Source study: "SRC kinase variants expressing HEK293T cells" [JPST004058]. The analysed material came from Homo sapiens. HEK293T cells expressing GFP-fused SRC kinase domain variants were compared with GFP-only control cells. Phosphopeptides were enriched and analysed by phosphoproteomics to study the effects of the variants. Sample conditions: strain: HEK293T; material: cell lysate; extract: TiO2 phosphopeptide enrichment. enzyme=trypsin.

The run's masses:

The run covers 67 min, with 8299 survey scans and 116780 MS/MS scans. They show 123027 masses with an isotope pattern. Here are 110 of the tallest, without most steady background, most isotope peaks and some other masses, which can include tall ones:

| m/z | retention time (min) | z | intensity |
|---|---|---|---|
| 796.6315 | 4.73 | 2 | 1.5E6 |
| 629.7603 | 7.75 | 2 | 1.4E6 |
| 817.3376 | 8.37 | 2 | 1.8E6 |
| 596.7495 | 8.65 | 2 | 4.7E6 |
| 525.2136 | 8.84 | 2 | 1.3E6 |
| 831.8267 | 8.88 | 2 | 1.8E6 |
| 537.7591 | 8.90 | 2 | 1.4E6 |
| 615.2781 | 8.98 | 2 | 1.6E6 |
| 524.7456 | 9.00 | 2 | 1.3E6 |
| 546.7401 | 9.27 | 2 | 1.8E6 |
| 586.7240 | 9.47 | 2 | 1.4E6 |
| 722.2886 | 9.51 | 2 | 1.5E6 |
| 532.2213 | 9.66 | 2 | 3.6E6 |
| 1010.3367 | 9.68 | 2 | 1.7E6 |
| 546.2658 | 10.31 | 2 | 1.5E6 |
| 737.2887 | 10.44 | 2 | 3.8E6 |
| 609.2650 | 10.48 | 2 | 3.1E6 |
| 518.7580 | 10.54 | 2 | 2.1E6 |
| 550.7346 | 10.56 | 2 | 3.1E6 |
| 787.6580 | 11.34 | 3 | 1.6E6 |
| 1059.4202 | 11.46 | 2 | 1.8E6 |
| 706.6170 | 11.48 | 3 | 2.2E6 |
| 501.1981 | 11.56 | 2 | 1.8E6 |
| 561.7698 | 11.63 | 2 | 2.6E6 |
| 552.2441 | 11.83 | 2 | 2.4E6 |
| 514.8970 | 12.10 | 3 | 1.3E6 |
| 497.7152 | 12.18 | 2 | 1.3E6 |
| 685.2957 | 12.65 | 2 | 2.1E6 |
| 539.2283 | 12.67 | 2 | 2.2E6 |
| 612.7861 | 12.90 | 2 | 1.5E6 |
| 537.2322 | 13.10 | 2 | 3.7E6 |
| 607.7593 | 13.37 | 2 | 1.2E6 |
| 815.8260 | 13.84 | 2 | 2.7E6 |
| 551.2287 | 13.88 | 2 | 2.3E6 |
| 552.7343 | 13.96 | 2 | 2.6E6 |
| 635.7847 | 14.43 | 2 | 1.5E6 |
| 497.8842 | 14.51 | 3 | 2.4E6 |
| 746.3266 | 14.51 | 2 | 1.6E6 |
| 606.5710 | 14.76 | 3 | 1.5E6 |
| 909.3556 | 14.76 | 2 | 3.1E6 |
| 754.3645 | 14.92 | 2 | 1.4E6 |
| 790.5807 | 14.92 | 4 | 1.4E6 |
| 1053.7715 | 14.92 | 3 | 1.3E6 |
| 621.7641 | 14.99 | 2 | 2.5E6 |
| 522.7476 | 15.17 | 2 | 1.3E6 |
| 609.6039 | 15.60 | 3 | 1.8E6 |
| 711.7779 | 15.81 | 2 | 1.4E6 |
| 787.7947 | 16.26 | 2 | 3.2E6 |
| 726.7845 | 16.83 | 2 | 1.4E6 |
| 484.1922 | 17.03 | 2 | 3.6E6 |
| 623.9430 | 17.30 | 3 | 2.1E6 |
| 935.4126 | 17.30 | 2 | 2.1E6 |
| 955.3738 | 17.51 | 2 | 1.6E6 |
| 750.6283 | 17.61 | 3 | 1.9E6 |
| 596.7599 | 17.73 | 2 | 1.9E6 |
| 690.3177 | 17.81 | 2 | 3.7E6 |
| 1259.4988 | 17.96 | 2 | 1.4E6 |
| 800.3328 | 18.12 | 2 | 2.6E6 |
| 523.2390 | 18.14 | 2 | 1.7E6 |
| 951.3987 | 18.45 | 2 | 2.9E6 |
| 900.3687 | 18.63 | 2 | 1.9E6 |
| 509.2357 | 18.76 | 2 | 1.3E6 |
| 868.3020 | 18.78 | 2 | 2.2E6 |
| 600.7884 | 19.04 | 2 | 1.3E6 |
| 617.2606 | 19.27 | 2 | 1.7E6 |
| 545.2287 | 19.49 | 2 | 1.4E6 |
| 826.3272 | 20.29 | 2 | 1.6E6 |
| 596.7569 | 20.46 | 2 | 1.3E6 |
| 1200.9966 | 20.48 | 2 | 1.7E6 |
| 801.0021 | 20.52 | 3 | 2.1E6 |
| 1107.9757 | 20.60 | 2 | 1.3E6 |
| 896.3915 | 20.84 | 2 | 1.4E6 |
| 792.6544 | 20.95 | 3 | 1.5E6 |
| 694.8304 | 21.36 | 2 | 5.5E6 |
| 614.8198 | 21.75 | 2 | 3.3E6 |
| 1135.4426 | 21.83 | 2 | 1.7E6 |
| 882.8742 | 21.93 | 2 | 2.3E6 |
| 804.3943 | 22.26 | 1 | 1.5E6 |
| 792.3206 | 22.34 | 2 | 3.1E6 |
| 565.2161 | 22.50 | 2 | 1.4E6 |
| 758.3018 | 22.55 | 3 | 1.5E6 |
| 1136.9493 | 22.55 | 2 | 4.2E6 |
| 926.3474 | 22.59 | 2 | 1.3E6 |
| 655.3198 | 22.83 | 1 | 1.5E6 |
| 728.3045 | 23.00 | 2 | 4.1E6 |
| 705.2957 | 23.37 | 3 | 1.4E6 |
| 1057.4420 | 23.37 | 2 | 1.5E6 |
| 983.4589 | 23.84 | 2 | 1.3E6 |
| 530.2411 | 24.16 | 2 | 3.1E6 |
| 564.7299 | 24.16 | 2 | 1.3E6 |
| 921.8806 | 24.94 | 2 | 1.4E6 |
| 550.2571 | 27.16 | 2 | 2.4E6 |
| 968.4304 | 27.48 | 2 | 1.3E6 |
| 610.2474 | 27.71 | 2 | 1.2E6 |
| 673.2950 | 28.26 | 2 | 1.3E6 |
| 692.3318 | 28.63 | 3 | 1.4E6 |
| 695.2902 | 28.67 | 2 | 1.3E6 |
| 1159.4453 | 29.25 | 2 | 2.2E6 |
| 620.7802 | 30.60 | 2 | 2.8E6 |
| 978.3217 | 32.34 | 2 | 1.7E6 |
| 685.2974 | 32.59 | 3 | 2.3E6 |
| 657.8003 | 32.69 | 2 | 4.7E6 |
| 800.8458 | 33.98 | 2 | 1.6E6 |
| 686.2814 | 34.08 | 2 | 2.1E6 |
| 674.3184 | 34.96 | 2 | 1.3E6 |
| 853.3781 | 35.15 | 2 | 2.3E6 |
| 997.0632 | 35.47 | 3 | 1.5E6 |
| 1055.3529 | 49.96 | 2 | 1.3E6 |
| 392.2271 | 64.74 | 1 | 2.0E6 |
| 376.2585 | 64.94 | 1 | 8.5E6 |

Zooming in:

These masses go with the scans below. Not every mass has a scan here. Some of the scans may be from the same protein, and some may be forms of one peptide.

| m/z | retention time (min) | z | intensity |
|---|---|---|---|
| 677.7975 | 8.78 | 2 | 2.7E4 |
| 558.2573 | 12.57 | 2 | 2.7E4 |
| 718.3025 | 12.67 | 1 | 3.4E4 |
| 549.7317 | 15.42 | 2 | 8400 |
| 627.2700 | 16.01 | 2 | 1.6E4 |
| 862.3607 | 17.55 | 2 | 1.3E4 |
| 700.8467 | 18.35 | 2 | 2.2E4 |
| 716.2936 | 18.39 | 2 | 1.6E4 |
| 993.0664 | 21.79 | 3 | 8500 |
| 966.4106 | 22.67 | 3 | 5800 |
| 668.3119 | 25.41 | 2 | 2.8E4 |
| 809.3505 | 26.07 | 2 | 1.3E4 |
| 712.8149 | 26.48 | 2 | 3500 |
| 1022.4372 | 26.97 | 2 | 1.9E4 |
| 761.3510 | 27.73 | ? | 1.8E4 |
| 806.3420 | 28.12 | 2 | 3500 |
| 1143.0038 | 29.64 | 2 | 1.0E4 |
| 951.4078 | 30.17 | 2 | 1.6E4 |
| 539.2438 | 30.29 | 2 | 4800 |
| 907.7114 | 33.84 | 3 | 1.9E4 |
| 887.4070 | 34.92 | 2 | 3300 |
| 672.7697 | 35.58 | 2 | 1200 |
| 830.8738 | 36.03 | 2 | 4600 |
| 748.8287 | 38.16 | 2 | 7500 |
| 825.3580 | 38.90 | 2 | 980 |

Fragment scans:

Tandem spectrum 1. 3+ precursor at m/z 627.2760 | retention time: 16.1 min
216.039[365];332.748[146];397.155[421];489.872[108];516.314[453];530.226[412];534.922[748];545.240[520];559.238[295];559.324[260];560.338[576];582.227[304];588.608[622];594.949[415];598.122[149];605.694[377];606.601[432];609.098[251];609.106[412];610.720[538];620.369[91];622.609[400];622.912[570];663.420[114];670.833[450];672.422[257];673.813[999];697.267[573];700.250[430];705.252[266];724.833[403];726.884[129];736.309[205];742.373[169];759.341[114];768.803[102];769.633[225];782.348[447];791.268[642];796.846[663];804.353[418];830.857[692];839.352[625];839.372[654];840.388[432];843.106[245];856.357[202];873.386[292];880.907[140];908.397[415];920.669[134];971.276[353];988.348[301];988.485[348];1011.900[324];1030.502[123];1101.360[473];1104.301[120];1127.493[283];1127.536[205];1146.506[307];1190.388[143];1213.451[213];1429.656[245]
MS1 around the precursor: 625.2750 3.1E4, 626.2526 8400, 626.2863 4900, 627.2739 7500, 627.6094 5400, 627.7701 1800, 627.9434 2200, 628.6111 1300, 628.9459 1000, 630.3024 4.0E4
Assigned peaks:
559.32	y5
672.42	y6
673.81	y11²⁺
839.35	y14²⁺
736.31	b7
1127.49	y9-NH3
1429.66	y12-H2O
830.86	y14-NH3²⁺
1190.39	b10-H2O
Leading candidate: TTDDTTTDNY(+79.97)IAQGKR
How sure: likely, 65%
Source protein: tRNA (guanine(27)-N(2))-dimethyltransferase (TRMT1L, Q7Z2T5), if the peptide is right

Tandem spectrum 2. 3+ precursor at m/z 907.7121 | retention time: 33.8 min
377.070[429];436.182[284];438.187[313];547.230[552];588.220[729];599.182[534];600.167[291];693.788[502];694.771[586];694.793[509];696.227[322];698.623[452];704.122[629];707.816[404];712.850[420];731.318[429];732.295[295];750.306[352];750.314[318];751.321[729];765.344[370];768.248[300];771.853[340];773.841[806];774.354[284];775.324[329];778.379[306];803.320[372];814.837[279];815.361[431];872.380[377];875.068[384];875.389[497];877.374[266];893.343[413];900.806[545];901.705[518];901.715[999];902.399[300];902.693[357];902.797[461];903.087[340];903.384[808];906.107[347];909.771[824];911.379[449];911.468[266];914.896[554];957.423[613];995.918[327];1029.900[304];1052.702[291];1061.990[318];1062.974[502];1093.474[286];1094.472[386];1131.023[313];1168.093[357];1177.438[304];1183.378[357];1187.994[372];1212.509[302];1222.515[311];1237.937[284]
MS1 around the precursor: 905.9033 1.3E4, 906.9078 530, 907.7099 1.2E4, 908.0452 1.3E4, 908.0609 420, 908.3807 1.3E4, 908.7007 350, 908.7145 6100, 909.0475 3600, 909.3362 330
Assigned peaks:
436.18	y3
893.34	y6
1093.47	y8
547.23	y8²⁺
1222.52	y9
773.84	y12²⁺
1061.99	y17²⁺
599.18	b4
696.23	b5
588.22	b9²⁺
750.31	b12²⁺
814.84	b13²⁺
914.90	b15²⁺
765.34	y12-NH3²⁺
875.07	precursor-H3PO4³⁺
901.71	precursor-H2O³⁺
1094.47	y8 isotope
Leading candidate: MY(+79.97)SHPLHNDPNLETVY(+79.97)TLC(+57.02)EK
How sure: very likely, 90%
Source protein: Exosome RNA helicase MTR4 (MTREX, P42285)

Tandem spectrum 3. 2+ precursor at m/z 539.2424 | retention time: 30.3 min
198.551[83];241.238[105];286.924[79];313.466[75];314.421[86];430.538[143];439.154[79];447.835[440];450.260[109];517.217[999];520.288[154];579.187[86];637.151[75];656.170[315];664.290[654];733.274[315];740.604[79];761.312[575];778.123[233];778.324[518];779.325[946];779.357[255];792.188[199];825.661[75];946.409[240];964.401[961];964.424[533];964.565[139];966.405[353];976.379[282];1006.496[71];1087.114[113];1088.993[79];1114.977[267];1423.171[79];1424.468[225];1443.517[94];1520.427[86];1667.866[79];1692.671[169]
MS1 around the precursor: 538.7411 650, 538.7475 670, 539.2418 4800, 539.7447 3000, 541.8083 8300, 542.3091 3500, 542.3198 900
Assigned peaks:
517.22	y3
664.29	y4
778.32	y5
964.40	y7
761.31	y5-NH3
Leading candidate: LGENFY(+79.97)VR
How sure: near certain, 99%
Source protein: tRNA N(3)-cytidine methyltransferase METTL6 (METTL6, Q8TCB7)

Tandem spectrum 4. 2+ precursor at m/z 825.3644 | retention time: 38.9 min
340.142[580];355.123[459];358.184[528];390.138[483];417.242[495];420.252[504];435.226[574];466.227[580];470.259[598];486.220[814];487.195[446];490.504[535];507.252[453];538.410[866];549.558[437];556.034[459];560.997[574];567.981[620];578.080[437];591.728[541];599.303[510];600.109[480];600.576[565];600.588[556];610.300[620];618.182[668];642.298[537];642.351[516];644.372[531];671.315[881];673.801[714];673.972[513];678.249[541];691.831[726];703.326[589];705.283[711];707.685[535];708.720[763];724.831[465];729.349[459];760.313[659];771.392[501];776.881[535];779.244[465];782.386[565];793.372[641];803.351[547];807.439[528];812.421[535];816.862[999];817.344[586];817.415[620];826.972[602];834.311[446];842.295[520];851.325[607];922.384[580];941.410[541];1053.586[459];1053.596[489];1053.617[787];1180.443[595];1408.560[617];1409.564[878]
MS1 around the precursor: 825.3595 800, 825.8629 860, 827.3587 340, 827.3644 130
Assigned peaks:
390.14	y2
851.33	y6
922.38	y7
1180.44	y9
1408.56	y11
470.26	b4
599.30	b5
834.31	y6-NH3
760.31	y12-NH3²⁺
1409.56	y11 isotope
Leading candidate: LQDLEEAFENAY(+79.97)K
How sure: very likely, 90%
Source protein: M-phase phosphoprotein 9 (MPHOSPH9, Q99550)

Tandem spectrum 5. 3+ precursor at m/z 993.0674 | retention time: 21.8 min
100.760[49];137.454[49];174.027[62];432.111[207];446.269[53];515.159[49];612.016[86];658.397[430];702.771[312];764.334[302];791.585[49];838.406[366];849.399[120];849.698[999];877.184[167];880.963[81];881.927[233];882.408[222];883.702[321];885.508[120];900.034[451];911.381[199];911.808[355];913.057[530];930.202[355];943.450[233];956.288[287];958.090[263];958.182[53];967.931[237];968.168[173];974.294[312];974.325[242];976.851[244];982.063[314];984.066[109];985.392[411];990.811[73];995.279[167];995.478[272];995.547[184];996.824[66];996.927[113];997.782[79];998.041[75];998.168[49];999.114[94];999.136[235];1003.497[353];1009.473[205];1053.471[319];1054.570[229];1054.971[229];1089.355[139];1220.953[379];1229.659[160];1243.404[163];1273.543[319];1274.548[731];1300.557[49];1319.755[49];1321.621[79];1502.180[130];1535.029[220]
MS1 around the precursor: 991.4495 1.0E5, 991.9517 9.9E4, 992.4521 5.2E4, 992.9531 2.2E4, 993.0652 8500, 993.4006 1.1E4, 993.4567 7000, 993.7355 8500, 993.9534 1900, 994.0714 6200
Assigned peaks:
849.40	y7
1321.62	y12
1273.54	y23²⁺
432.11	b3
974.29	b7
956.29	b7-H2O
976.85	b17-H2O²⁺
Leading candidate: Y(+79.97)STPTY(+79.97)TGGQSESHVQSASEDTVTER
How sure: toss-up, 55%
Source protein: tRNA (guanine(27)-N(2))-dimethyltransferase (TRMT1L, Q7Z2T5), if the peptide is right

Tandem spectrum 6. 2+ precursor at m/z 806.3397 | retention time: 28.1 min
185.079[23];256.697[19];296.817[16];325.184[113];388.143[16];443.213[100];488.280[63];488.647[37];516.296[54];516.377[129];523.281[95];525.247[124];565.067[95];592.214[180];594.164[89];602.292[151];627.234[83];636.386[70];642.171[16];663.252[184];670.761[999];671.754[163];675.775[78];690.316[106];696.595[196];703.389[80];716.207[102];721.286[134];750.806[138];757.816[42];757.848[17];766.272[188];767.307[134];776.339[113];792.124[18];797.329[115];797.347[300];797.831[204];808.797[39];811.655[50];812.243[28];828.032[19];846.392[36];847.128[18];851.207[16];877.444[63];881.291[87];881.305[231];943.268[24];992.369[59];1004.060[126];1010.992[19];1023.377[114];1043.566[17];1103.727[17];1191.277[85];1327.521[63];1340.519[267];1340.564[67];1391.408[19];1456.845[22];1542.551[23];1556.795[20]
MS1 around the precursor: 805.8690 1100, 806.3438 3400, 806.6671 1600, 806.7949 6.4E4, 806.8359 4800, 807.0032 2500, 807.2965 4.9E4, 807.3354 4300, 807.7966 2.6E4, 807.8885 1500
Assigned peaks:
592.21	y4
766.27	y6
881.31	y7
1340.52	y11
670.76	y11²⁺
721.29	y12²⁺
797.33	precursor-H2O²⁺
797.83	precursor-NH3²⁺
Leading candidate: LGTPFSQDSSY(+79.97)SSR
How sure: very likely, 90%
Source protein: Histone-lysine N-methyltransferase SETD1B (SETD1B, Q9UPS6)

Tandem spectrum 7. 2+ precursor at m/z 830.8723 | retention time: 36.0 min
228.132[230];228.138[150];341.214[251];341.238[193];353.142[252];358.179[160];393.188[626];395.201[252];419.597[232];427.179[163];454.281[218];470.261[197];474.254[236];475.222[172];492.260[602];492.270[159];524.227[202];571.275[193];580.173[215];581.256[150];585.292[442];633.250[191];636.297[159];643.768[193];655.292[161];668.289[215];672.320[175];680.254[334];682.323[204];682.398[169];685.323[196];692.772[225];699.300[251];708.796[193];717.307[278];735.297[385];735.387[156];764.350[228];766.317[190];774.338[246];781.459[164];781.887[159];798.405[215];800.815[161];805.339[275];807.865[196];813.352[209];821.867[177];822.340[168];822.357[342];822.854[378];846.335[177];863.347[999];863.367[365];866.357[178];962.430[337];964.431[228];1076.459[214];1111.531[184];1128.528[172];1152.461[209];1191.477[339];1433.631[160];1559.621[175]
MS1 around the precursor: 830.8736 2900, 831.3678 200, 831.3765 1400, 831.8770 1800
Assigned peaks:
393.19	y3
492.26	y4
735.30	y5
863.35	y6
962.43	y7
1076.46	y8
1191.48	y9
1433.63	y11
717.31	y11²⁺
774.34	y12²⁺
228.13	b2
341.21	b3
470.26	b4
585.29	b5
798.41	b7
474.25	y4-H2O
846.34	y6-NH3
708.80	y11-NH3²⁺
1152.46	b9-NH3
781.89	precursor-H3PO4²⁺
821.87	precursor-H2O²⁺
822.36	precursor-NH3²⁺
822.85	precursor-NH3²⁺ isotope
Leading candidate: INLEDNVQY(+79.97)VSMR
How sure: near certain, 99%
Source protein: Transcription factor E2F6 (E2F6, O75461)

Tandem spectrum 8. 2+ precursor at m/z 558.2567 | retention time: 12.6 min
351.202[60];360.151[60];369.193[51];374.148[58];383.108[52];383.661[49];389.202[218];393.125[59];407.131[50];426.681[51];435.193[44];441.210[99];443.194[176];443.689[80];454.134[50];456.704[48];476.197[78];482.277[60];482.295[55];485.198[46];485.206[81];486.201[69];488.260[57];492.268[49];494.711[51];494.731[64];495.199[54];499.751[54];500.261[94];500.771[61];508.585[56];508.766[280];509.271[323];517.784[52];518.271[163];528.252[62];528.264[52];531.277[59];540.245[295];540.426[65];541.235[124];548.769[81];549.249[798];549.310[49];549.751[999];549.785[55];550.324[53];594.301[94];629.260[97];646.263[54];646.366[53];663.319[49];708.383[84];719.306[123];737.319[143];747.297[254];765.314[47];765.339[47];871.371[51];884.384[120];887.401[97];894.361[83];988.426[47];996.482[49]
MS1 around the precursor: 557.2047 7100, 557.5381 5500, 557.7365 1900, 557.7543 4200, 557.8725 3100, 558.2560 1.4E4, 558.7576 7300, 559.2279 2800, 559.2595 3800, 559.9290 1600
Assigned peaks:
351.20	y3
488.26	y4
887.40	y6
765.31	b5
485.21	b7²⁺
454.13	b3-H2O
747.30	b5-H2O
374.15	b5-H2O²⁺
894.36	b6-H2O
476.20	b7-H2O²⁺
737.32	a5
509.27	precursor-H3PO4²⁺
549.25	precursor-H2O²⁺
549.75	precursor-NH3²⁺
Leading candidate: EVY(+79.97)RHFGK
How sure: near certain, 98%
Source protein: Large ribosomal subunit protein eL18 (RPL18, Q07020)

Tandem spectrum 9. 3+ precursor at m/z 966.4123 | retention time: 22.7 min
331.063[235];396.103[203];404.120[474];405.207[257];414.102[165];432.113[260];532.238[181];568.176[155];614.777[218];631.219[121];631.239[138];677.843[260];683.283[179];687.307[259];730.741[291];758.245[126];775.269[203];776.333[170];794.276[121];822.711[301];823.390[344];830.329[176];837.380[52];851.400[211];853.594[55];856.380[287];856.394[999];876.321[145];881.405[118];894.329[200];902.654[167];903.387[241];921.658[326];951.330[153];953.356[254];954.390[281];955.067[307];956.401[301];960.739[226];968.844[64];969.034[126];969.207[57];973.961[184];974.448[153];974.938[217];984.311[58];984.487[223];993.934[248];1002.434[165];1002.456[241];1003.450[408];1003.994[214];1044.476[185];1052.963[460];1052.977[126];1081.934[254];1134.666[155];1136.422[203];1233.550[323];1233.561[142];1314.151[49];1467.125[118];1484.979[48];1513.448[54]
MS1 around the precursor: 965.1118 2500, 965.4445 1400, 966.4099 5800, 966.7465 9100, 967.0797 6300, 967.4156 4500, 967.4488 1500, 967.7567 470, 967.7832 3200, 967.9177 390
Assigned peaks:
405.21	y3
881.41	y16²⁺
1002.46	y19²⁺
1052.98	y20²⁺
1233.55	y23²⁺
856.38	y24³⁺
331.06	b2
432.11	b3
894.33	b7
1136.42	b10
993.93	y19-NH3²⁺
1044.48	y20-NH3²⁺
414.10	b3-H2O
775.27	b6-H2O
876.32	b7-H2O
404.12	a3
960.74	precursor-NH3³⁺
Leading candidate: Y(+79.97)STPTYTGGQSESHVQSASEDTVTER
How sure: toss-up, 60%
Source protein: tRNA (guanine(27)-N(2))-dimethyltransferase (TRMT1L, Q7Z2T5), if the peptide is right

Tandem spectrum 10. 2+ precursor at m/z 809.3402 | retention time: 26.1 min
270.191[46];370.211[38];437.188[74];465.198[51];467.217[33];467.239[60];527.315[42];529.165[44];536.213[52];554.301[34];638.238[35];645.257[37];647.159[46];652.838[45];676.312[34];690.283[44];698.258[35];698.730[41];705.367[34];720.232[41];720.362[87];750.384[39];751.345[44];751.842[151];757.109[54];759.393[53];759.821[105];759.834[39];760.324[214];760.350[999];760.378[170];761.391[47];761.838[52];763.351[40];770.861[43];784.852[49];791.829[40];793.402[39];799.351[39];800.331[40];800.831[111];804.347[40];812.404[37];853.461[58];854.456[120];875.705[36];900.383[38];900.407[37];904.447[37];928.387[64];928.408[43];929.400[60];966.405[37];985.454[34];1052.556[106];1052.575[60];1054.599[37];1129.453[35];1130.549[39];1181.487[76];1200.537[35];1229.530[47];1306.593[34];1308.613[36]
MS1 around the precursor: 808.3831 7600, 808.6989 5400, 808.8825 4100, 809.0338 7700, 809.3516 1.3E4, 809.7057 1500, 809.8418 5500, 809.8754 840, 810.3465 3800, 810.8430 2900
Assigned peaks:
690.28	y5
966.41	y7
1181.49	y9
270.19	b2
437.19	b3
799.35	b6
928.39	b7
1129.45	b9
554.30	b5-H3PO4
1130.55	b10-H3PO4
760.35	precursor-H3PO4²⁺
800.33	precursor-H2O²⁺
800.83	precursor-NH3²⁺
Leading candidate: RLS(+79.97)SQFENSVY(+79.97)K
How sure: very likely, 95%
Source protein: MORC family CW-type zinc finger protein 3 (MORC3, Q14149)

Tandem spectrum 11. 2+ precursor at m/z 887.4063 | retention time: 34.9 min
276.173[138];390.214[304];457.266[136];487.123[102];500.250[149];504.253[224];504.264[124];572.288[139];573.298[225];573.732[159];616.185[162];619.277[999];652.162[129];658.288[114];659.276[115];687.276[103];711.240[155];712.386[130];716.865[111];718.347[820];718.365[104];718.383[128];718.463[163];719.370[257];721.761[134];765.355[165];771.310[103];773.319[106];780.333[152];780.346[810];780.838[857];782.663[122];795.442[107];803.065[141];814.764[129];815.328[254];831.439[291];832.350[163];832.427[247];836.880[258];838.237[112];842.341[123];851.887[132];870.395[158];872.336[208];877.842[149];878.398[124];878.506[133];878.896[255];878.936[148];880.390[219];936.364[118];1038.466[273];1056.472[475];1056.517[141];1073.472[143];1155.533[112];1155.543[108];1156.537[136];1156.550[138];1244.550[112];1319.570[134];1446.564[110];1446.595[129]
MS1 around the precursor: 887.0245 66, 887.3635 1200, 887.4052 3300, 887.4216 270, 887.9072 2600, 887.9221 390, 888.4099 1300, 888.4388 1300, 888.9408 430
Assigned peaks:
390.21	y3
504.25	y4
619.28	y5
718.35	y6
831.44	y7
659.28	y10²⁺
1446.60	y11
780.35	y12²⁺
836.88	y13²⁺
457.27	b4
572.29	b5
815.33	b6
1056.47	b8
1155.53	b9
1038.47	b8-H2O
878.40	precursor-H2O²⁺
878.90	precursor-NH3²⁺
487.12	int. DY(+79.97)Q
1156.54	b9 isotope
Leading candidate: TLLEDY(+79.97)QIVDNSQR
How sure: near certain, 99%
Source protein: Spartin (SPART, Q8N0X7)

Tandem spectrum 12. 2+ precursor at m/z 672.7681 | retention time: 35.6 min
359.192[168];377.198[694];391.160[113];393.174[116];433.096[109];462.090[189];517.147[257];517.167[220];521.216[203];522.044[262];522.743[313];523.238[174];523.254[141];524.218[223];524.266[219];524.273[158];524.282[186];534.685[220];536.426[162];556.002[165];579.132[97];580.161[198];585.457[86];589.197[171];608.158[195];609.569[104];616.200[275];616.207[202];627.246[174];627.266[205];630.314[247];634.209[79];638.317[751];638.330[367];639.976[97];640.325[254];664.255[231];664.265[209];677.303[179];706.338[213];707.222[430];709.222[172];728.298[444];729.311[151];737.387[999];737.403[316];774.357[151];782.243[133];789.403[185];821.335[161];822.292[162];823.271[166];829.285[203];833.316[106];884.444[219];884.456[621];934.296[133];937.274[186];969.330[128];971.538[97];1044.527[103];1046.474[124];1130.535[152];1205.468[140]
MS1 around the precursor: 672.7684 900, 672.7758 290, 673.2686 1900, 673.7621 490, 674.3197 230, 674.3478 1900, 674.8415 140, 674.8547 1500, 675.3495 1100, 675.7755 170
Assigned peaks:
377.20	y3
524.27	y4
638.32	y5
737.39	y6
884.46	y7
522.74	y8²⁺
608.16	b4
707.22	b5
359.19	y3-H2O
433.10	a3
580.16	a4
664.26	precursor-NH3²⁺
391.16	int. NFE
521.22	int. C(+57.02)FVN
Leading candidate: GY(+79.97)C(+57.02)FVNFETK
How sure: near certain, 99%
Source protein: Probable RNA-binding protein 18 (RBM18, Q96H35)

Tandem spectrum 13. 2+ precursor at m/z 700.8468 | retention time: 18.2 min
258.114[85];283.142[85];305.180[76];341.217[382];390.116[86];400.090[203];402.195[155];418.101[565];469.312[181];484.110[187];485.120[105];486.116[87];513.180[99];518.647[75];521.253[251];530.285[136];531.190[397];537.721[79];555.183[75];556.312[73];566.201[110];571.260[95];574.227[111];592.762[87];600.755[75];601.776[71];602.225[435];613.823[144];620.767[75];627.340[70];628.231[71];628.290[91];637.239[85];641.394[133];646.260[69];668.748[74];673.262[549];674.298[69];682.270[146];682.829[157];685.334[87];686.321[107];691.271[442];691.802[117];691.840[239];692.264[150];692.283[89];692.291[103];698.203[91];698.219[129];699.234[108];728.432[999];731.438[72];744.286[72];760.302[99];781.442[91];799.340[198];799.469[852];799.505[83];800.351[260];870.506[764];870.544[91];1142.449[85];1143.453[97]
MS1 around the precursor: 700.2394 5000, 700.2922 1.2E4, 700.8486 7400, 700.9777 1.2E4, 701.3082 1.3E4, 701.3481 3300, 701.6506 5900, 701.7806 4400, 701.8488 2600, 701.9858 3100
Assigned peaks:
341.22	y3
469.31	y4
641.39	y6
728.43	y7
799.47	y8
870.51	y9
613.82	y11²⁺
418.10	b3
531.19	b4
602.23	b5
673.26	b6
760.30	b7
781.44	y8-H2O
400.09	b3-H2O
513.18	b4-H2O
574.23	a5
691.84	precursor-H2O²⁺
Leading candidate: SSY(+79.97)IAASTAKPPK
How sure: near certain, 99%
Source protein: tRNA (guanine(27)-N(2))-dimethyltransferase (TRMT1L, Q7Z2T5)

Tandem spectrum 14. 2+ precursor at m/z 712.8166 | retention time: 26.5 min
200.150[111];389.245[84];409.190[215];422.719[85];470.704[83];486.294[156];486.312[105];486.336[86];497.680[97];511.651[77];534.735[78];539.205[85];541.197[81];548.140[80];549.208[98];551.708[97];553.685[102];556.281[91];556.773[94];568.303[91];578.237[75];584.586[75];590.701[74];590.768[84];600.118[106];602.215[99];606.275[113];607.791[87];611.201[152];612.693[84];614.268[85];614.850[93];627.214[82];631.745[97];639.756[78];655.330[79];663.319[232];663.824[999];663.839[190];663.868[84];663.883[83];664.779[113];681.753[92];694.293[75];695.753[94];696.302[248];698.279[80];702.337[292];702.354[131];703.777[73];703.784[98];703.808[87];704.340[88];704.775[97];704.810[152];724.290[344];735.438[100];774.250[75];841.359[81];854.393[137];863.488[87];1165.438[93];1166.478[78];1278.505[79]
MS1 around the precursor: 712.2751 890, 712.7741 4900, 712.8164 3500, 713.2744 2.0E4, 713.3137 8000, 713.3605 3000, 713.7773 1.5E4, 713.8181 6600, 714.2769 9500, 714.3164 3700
Assigned peaks:
389.25	y3
486.29	y4
409.19	b3
1165.44	b9
1278.51	b10
639.76	b10²⁺
694.29	b6-H3PO4
774.25	b6-H2O
841.36	b7-H3PO4
590.77	b10-H3PO4²⁺
663.82	precursor-H3PO4²⁺
703.81	precursor-H2O²⁺
Leading candidate: RHDS(+79.97)DTFPELK
How sure: very likely, 85%
Alternative assignments: RHDSDT(+79.97)FPELK [long shot, 10%]
Source protein: Breast cancer type 1 susceptibility protein (BRCA1, P38398)

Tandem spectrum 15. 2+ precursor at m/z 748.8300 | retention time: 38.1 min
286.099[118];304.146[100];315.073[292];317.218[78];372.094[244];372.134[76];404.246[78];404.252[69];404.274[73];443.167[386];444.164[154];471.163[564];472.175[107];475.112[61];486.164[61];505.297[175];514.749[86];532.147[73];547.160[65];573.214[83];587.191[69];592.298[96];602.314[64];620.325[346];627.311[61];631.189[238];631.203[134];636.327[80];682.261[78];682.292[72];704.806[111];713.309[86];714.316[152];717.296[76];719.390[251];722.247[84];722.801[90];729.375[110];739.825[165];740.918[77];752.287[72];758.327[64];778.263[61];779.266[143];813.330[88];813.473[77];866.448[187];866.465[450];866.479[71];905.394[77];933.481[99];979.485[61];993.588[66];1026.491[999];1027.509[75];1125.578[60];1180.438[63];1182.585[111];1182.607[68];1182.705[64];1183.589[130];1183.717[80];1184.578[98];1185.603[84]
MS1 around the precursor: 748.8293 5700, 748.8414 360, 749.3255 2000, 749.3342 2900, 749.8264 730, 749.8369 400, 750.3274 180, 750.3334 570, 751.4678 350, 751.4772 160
Assigned peaks:
317.22	y3
404.25	y4
505.30	y5
620.33	y6
719.39	y7
866.47	y8
1026.49	y9
1182.59	y11
713.31	y12²⁺
315.07	b2
372.09	b3
471.16	b4
631.19	b5
778.26	b6
1180.44	b10
602.31	y6-H2O
443.17	a4
739.83	precursor-H2O²⁺
1183.59	y11 isotope
Leading candidate: AY(+79.97)GVC(+57.02)FVDTSLGK
How sure: near certain, 99%
Source protein: DNA mismatch repair protein Msh6 (MSH6, P52701)

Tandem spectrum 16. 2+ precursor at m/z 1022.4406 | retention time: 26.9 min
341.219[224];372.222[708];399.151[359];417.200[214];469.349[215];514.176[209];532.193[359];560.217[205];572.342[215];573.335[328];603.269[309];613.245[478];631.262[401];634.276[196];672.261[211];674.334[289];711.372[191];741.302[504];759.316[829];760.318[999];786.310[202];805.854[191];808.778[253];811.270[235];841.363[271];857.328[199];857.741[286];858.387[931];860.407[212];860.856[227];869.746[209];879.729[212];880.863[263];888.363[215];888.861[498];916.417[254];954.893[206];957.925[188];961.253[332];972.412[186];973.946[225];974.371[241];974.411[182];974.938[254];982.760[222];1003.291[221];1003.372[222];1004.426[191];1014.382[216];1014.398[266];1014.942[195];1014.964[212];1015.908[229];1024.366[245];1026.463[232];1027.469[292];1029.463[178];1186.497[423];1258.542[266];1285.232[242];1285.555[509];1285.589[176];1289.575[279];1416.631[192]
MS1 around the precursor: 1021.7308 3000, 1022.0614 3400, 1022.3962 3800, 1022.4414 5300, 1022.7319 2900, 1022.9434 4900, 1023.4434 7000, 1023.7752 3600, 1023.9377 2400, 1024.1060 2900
Assigned peaks:
372.22	y3
572.34	y5
1026.46	y8
1186.50	y9
1285.56	y10
957.93	y16²⁺
532.19	b5
631.26	b6
759.32	b7
858.39	b8
634.28	y10-H2O²⁺
805.85	y13-NH3²⁺
399.15	b4-H2O
514.18	b5-H2O
613.25	b6-H2O
741.30	b7-H2O
841.36	b8-NH3
1027.47	y8 isotope
Leading candidate: EADTDVQVC(+57.02)PNY(+79.97)SIPQK
How sure: near certain, 99%
Source protein: tRNA (guanine(27)-N(2))-dimethyltransferase (TRMT1L, Q7Z2T5)

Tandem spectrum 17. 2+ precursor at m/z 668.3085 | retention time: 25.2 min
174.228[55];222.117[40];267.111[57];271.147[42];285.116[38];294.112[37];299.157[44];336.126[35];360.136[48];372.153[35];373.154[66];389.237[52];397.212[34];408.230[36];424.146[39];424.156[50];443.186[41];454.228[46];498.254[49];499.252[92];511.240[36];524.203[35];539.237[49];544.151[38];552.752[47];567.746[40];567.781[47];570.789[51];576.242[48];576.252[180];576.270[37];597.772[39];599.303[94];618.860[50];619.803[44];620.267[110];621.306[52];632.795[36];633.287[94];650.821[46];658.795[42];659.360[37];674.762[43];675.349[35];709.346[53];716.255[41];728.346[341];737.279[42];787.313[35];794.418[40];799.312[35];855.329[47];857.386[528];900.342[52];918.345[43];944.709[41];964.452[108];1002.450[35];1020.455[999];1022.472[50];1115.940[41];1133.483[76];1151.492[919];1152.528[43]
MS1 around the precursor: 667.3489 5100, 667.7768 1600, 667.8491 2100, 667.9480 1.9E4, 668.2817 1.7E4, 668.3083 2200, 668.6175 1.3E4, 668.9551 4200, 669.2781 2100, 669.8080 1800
Assigned peaks:
397.21	y3
498.25	y4
599.30	y5
728.35	y6
857.39	y7
1020.46	y8
1151.49	y9
576.25	y9²⁺
632.80	y10²⁺
1002.45	y8-H2O
1133.48	y9-H2O
567.75	y9-NH3²⁺
424.16	int. MYE
Leading candidate: AIMYEETTYSK
How sure: near certain, 99%
Source protein: DNA mismatch repair protein Msh6 (MSH6, P52701)

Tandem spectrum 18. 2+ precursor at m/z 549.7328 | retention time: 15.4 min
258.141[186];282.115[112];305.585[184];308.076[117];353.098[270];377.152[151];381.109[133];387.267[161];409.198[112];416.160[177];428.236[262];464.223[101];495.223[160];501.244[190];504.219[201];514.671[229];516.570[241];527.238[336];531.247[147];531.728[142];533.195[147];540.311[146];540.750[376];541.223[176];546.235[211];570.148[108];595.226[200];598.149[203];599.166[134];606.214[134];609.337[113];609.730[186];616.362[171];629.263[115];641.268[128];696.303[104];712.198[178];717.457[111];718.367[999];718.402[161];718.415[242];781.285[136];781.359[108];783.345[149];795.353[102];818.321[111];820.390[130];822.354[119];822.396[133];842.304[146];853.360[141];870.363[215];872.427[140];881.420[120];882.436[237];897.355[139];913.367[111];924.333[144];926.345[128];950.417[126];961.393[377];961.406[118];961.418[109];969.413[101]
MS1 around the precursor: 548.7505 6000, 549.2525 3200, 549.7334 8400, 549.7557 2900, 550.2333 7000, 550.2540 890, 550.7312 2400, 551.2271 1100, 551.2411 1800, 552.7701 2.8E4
Assigned peaks:
387.27	y3
718.37	y6
961.39	y7
598.15	b4
712.20	b5
924.33	b7
353.10	a2
541.22	precursor-NH3²⁺
Leading candidate: HY(+79.97)GC(+57.02)NIVR
How sure: near certain, 99%
Source protein: tRNA (guanine(27)-N(2))-dimethyltransferase (TRMT1L, Q7Z2T5)

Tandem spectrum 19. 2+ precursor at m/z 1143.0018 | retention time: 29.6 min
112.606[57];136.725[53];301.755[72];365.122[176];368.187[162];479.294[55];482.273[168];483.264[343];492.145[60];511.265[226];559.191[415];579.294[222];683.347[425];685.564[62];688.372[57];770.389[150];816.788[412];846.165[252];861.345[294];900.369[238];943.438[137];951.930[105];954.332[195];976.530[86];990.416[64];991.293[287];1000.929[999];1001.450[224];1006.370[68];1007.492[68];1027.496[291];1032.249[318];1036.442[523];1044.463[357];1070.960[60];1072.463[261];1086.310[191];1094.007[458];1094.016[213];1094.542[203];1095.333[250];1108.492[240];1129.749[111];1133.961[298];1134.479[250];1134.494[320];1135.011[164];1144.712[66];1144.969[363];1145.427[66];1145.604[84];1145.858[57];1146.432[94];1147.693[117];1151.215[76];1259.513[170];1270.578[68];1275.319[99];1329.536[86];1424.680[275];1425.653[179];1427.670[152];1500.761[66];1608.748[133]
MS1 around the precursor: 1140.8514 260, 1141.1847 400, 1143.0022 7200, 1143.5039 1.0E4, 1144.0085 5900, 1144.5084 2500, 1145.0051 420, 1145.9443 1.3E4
Assigned peaks:
483.26	y5
683.35	y7
770.39	y8
1027.50	y10
1270.58	y13
1424.68	y15
1608.75	y17
1000.93	y21²⁺
1036.44	y22²⁺
861.35	b10
1072.46	b13
1329.54	b16
951.93	y21-H3PO4²⁺
579.29	b8-H3PO4
1094.02	precursor-H3PO4²⁺
1134.49	precursor-NH3²⁺
Leading candidate: AAAAPGAS(+79.97)PSPGGDAAWSEAGPGPR
How sure: very likely, 85%
Source protein: DNA mismatch repair protein Msh6 (MSH6, P52701)

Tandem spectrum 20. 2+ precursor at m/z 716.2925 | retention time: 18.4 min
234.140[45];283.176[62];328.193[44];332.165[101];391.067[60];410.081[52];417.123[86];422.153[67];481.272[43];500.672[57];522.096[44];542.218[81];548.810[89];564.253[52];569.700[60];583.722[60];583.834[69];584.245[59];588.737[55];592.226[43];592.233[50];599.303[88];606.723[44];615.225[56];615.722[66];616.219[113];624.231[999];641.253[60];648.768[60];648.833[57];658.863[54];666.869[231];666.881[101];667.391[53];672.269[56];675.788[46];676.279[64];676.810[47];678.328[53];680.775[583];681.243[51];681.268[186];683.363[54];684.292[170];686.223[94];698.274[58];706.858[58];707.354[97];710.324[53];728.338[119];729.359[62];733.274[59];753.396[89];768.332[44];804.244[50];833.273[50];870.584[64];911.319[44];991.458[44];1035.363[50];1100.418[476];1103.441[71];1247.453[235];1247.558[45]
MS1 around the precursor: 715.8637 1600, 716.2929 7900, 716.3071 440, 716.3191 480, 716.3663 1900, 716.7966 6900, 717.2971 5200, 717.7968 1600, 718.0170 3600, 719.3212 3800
Against scan 17, this peptide measures about 95.97 Da heavier. The peaks in common include that scan's y5 and y6. Moved by the same mass, divided by the ion's charge: that scan's y9 to 1247.45, y9²⁺ to 624.23, y10²⁺ to 680.78.
Assigned peaks:
234.14	y2
599.30	y5
728.34	y6
1100.42	y8
1247.45	y9
624.23	y9²⁺
680.78	y10²⁺
332.17	b3
833.27	b6
1035.36	b8
710.32	y6-H2O
592.23	y9-CH4SO²⁺
615.23	y9-H2O²⁺
615.72	y9-NH3²⁺
672.27	y10-NH3²⁺
686.22	b5-H2O
684.29	precursor-CH4SO²⁺
Leading candidate: AIM(+15.99)Y(+79.97)EETTYSK
How sure: near certain, 99%
Source protein: DNA mismatch repair protein Msh6 (MSH6, P52701)

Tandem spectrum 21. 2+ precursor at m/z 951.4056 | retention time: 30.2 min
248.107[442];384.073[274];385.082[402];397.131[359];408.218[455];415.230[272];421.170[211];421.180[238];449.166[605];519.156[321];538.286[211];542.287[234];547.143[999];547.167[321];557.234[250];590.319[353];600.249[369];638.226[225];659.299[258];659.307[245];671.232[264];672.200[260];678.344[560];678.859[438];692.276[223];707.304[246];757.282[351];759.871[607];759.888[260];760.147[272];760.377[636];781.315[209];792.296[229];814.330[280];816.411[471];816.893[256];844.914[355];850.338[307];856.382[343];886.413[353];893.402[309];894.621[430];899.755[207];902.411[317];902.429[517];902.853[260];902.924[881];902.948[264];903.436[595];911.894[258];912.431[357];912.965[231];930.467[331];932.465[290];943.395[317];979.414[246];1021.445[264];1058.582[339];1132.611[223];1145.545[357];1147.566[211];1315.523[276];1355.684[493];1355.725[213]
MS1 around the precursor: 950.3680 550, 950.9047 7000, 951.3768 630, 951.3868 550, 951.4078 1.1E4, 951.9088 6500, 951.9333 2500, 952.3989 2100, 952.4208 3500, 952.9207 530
Assigned peaks:
590.32	y6
816.41	y8
930.47	y9
1145.55	y11
1355.68	y13
678.34	y13²⁺
759.87	y14²⁺
547.14	b4
757.28	b6
912.43	y9-H2O
449.17	b4-H3PO4
659.31	b6-H3PO4
902.43	precursor-H3PO4²⁺
760.38	y14²⁺ isotope
902.92	precursor-H3PO4²⁺ isotope
Leading candidate: S(+79.97)SEYPISQNPEGLSADK
How sure: likely, 70%
Alternative assignments: SS(+79.97)EYPISQNPEGLSADK [long shot, 20%]
Source protein: Breast cancer type 1 susceptibility protein (BRCA1, P38398)

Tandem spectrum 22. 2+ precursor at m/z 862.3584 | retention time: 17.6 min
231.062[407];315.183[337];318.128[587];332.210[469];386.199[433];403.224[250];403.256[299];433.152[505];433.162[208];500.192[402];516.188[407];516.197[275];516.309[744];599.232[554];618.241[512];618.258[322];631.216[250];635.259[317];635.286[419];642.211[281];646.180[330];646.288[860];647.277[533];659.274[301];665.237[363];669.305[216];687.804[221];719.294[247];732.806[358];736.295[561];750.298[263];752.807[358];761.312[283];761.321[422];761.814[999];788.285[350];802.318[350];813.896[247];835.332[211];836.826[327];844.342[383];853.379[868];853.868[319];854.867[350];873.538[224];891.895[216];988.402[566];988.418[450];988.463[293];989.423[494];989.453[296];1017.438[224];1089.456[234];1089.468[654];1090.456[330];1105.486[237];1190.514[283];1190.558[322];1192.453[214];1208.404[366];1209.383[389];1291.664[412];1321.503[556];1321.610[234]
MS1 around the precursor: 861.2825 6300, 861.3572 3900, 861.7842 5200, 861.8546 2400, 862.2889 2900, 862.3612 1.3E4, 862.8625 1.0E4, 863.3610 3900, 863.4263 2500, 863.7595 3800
Assigned peaks:
403.22	y4
516.31	y5
988.42	y8
1089.46	y9
1190.51	y10
646.29	y11²⁺
761.31	y13²⁺
318.13	b3
433.15	b4
635.26	b6
736.30	b7
1208.40	b10
1321.50	b11
386.20	y4-NH3
752.81	y13-NH3²⁺
516.20	b5-H2O
989.42	y8 isotope
Leading candidate: TTDDTTTDNY(+79.97)IAQGK
How sure: near certain, 99%
Source protein: tRNA (guanine(27)-N(2))-dimethyltransferase (TRMT1L, Q7Z2T5)

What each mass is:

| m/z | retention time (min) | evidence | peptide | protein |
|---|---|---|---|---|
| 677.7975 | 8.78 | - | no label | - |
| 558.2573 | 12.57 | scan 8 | EVY(+79.97)RHFGK | RPL18 |
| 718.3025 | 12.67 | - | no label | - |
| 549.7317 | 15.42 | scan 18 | HY(+79.97)GC(+57.02)NIVR | TRMT1L |
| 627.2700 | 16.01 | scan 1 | TTDDTTTDNY(+79.97)IAQGKR (uncertain) | TRMT1L, if the peptide is right |
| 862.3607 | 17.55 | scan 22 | TTDDTTTDNY(+79.97)IAQGK | TRMT1L |
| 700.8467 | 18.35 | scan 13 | SSY(+79.97)IAASTAKPPK | TRMT1L |
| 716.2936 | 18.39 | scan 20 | AIM(+15.99)Y(+79.97)EETTYSK | MSH6 |
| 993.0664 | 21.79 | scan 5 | Y(+79.97)STPTY(+79.97)TGGQSESHVQSASEDTVTER (uncertain) | TRMT1L, if the peptide is right |
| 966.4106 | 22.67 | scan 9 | Y(+79.97)STPTYTGGQSESHVQSASEDTVTER (uncertain) | TRMT1L, if the peptide is right |
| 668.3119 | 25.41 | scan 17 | AIMYEETTYSK | MSH6 |
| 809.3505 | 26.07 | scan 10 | RLS(+79.97)SQFENSVY(+79.97)K | MORC3 |
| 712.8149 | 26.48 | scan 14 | RHDS(+79.97)DTFPELK (site uncertain) | BRCA1 |
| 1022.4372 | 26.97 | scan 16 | EADTDVQVC(+57.02)PNY(+79.97)SIPQK | TRMT1L |
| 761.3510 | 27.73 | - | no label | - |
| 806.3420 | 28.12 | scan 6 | LGTPFSQDSSY(+79.97)SSR | SETD1B |
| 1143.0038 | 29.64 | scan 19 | AAAAPGAS(+79.97)PSPGGDAAWSEAGPGPR | MSH6 |
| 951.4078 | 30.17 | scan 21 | S(+79.97)SEYPISQNPEGLSADK (site uncertain) | BRCA1 |
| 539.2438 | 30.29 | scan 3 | LGENFY(+79.97)VR | METTL6 |
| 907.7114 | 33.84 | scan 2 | MY(+79.97)SHPLHNDPNLETVY(+79.97)TLC(+57.02)EK | MTREX |
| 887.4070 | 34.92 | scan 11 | TLLEDY(+79.97)QIVDNSQR | SPART |
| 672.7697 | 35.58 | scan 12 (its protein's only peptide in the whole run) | GY(+79.97)C(+57.02)FVNFETK | RBM18 (rests on one peptide) |
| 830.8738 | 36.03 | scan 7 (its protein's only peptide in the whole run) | INLEDNVQY(+79.97)VSMR | E2F6 (rests on one peptide) |
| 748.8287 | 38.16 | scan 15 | AY(+79.97)GVC(+57.02)FVDTSLGK | MSH6 |
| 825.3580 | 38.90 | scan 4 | LQDLEEAFENAY(+79.97)K | MPHOSPH9 |

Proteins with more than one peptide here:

- Scans 13, 16, 18 and 22: 4 peptides of tRNA (guanine(27)-N(2))-dimethyltransferase (TRMT1L, Q7Z2T5). These scans cover residues 214-226, 231-247, 416-423 and 595-609 of its 733 residues. Scans 1, 5 and 9 may belong here too.
- Scans 14 and 21: 2 peptides of Breast cancer type 1 susceptibility protein (BRCA1, P38398). These scans cover residues 691-701 and 1460-1476 of its 1863 residues.
- Scans 15, 17, 19 and 20: 3 peptides of DNA mismatch repair protein Msh6 (MSH6, P52701). These scans cover residues 34-58, 555-567 and 842-852 of its 1360 residues.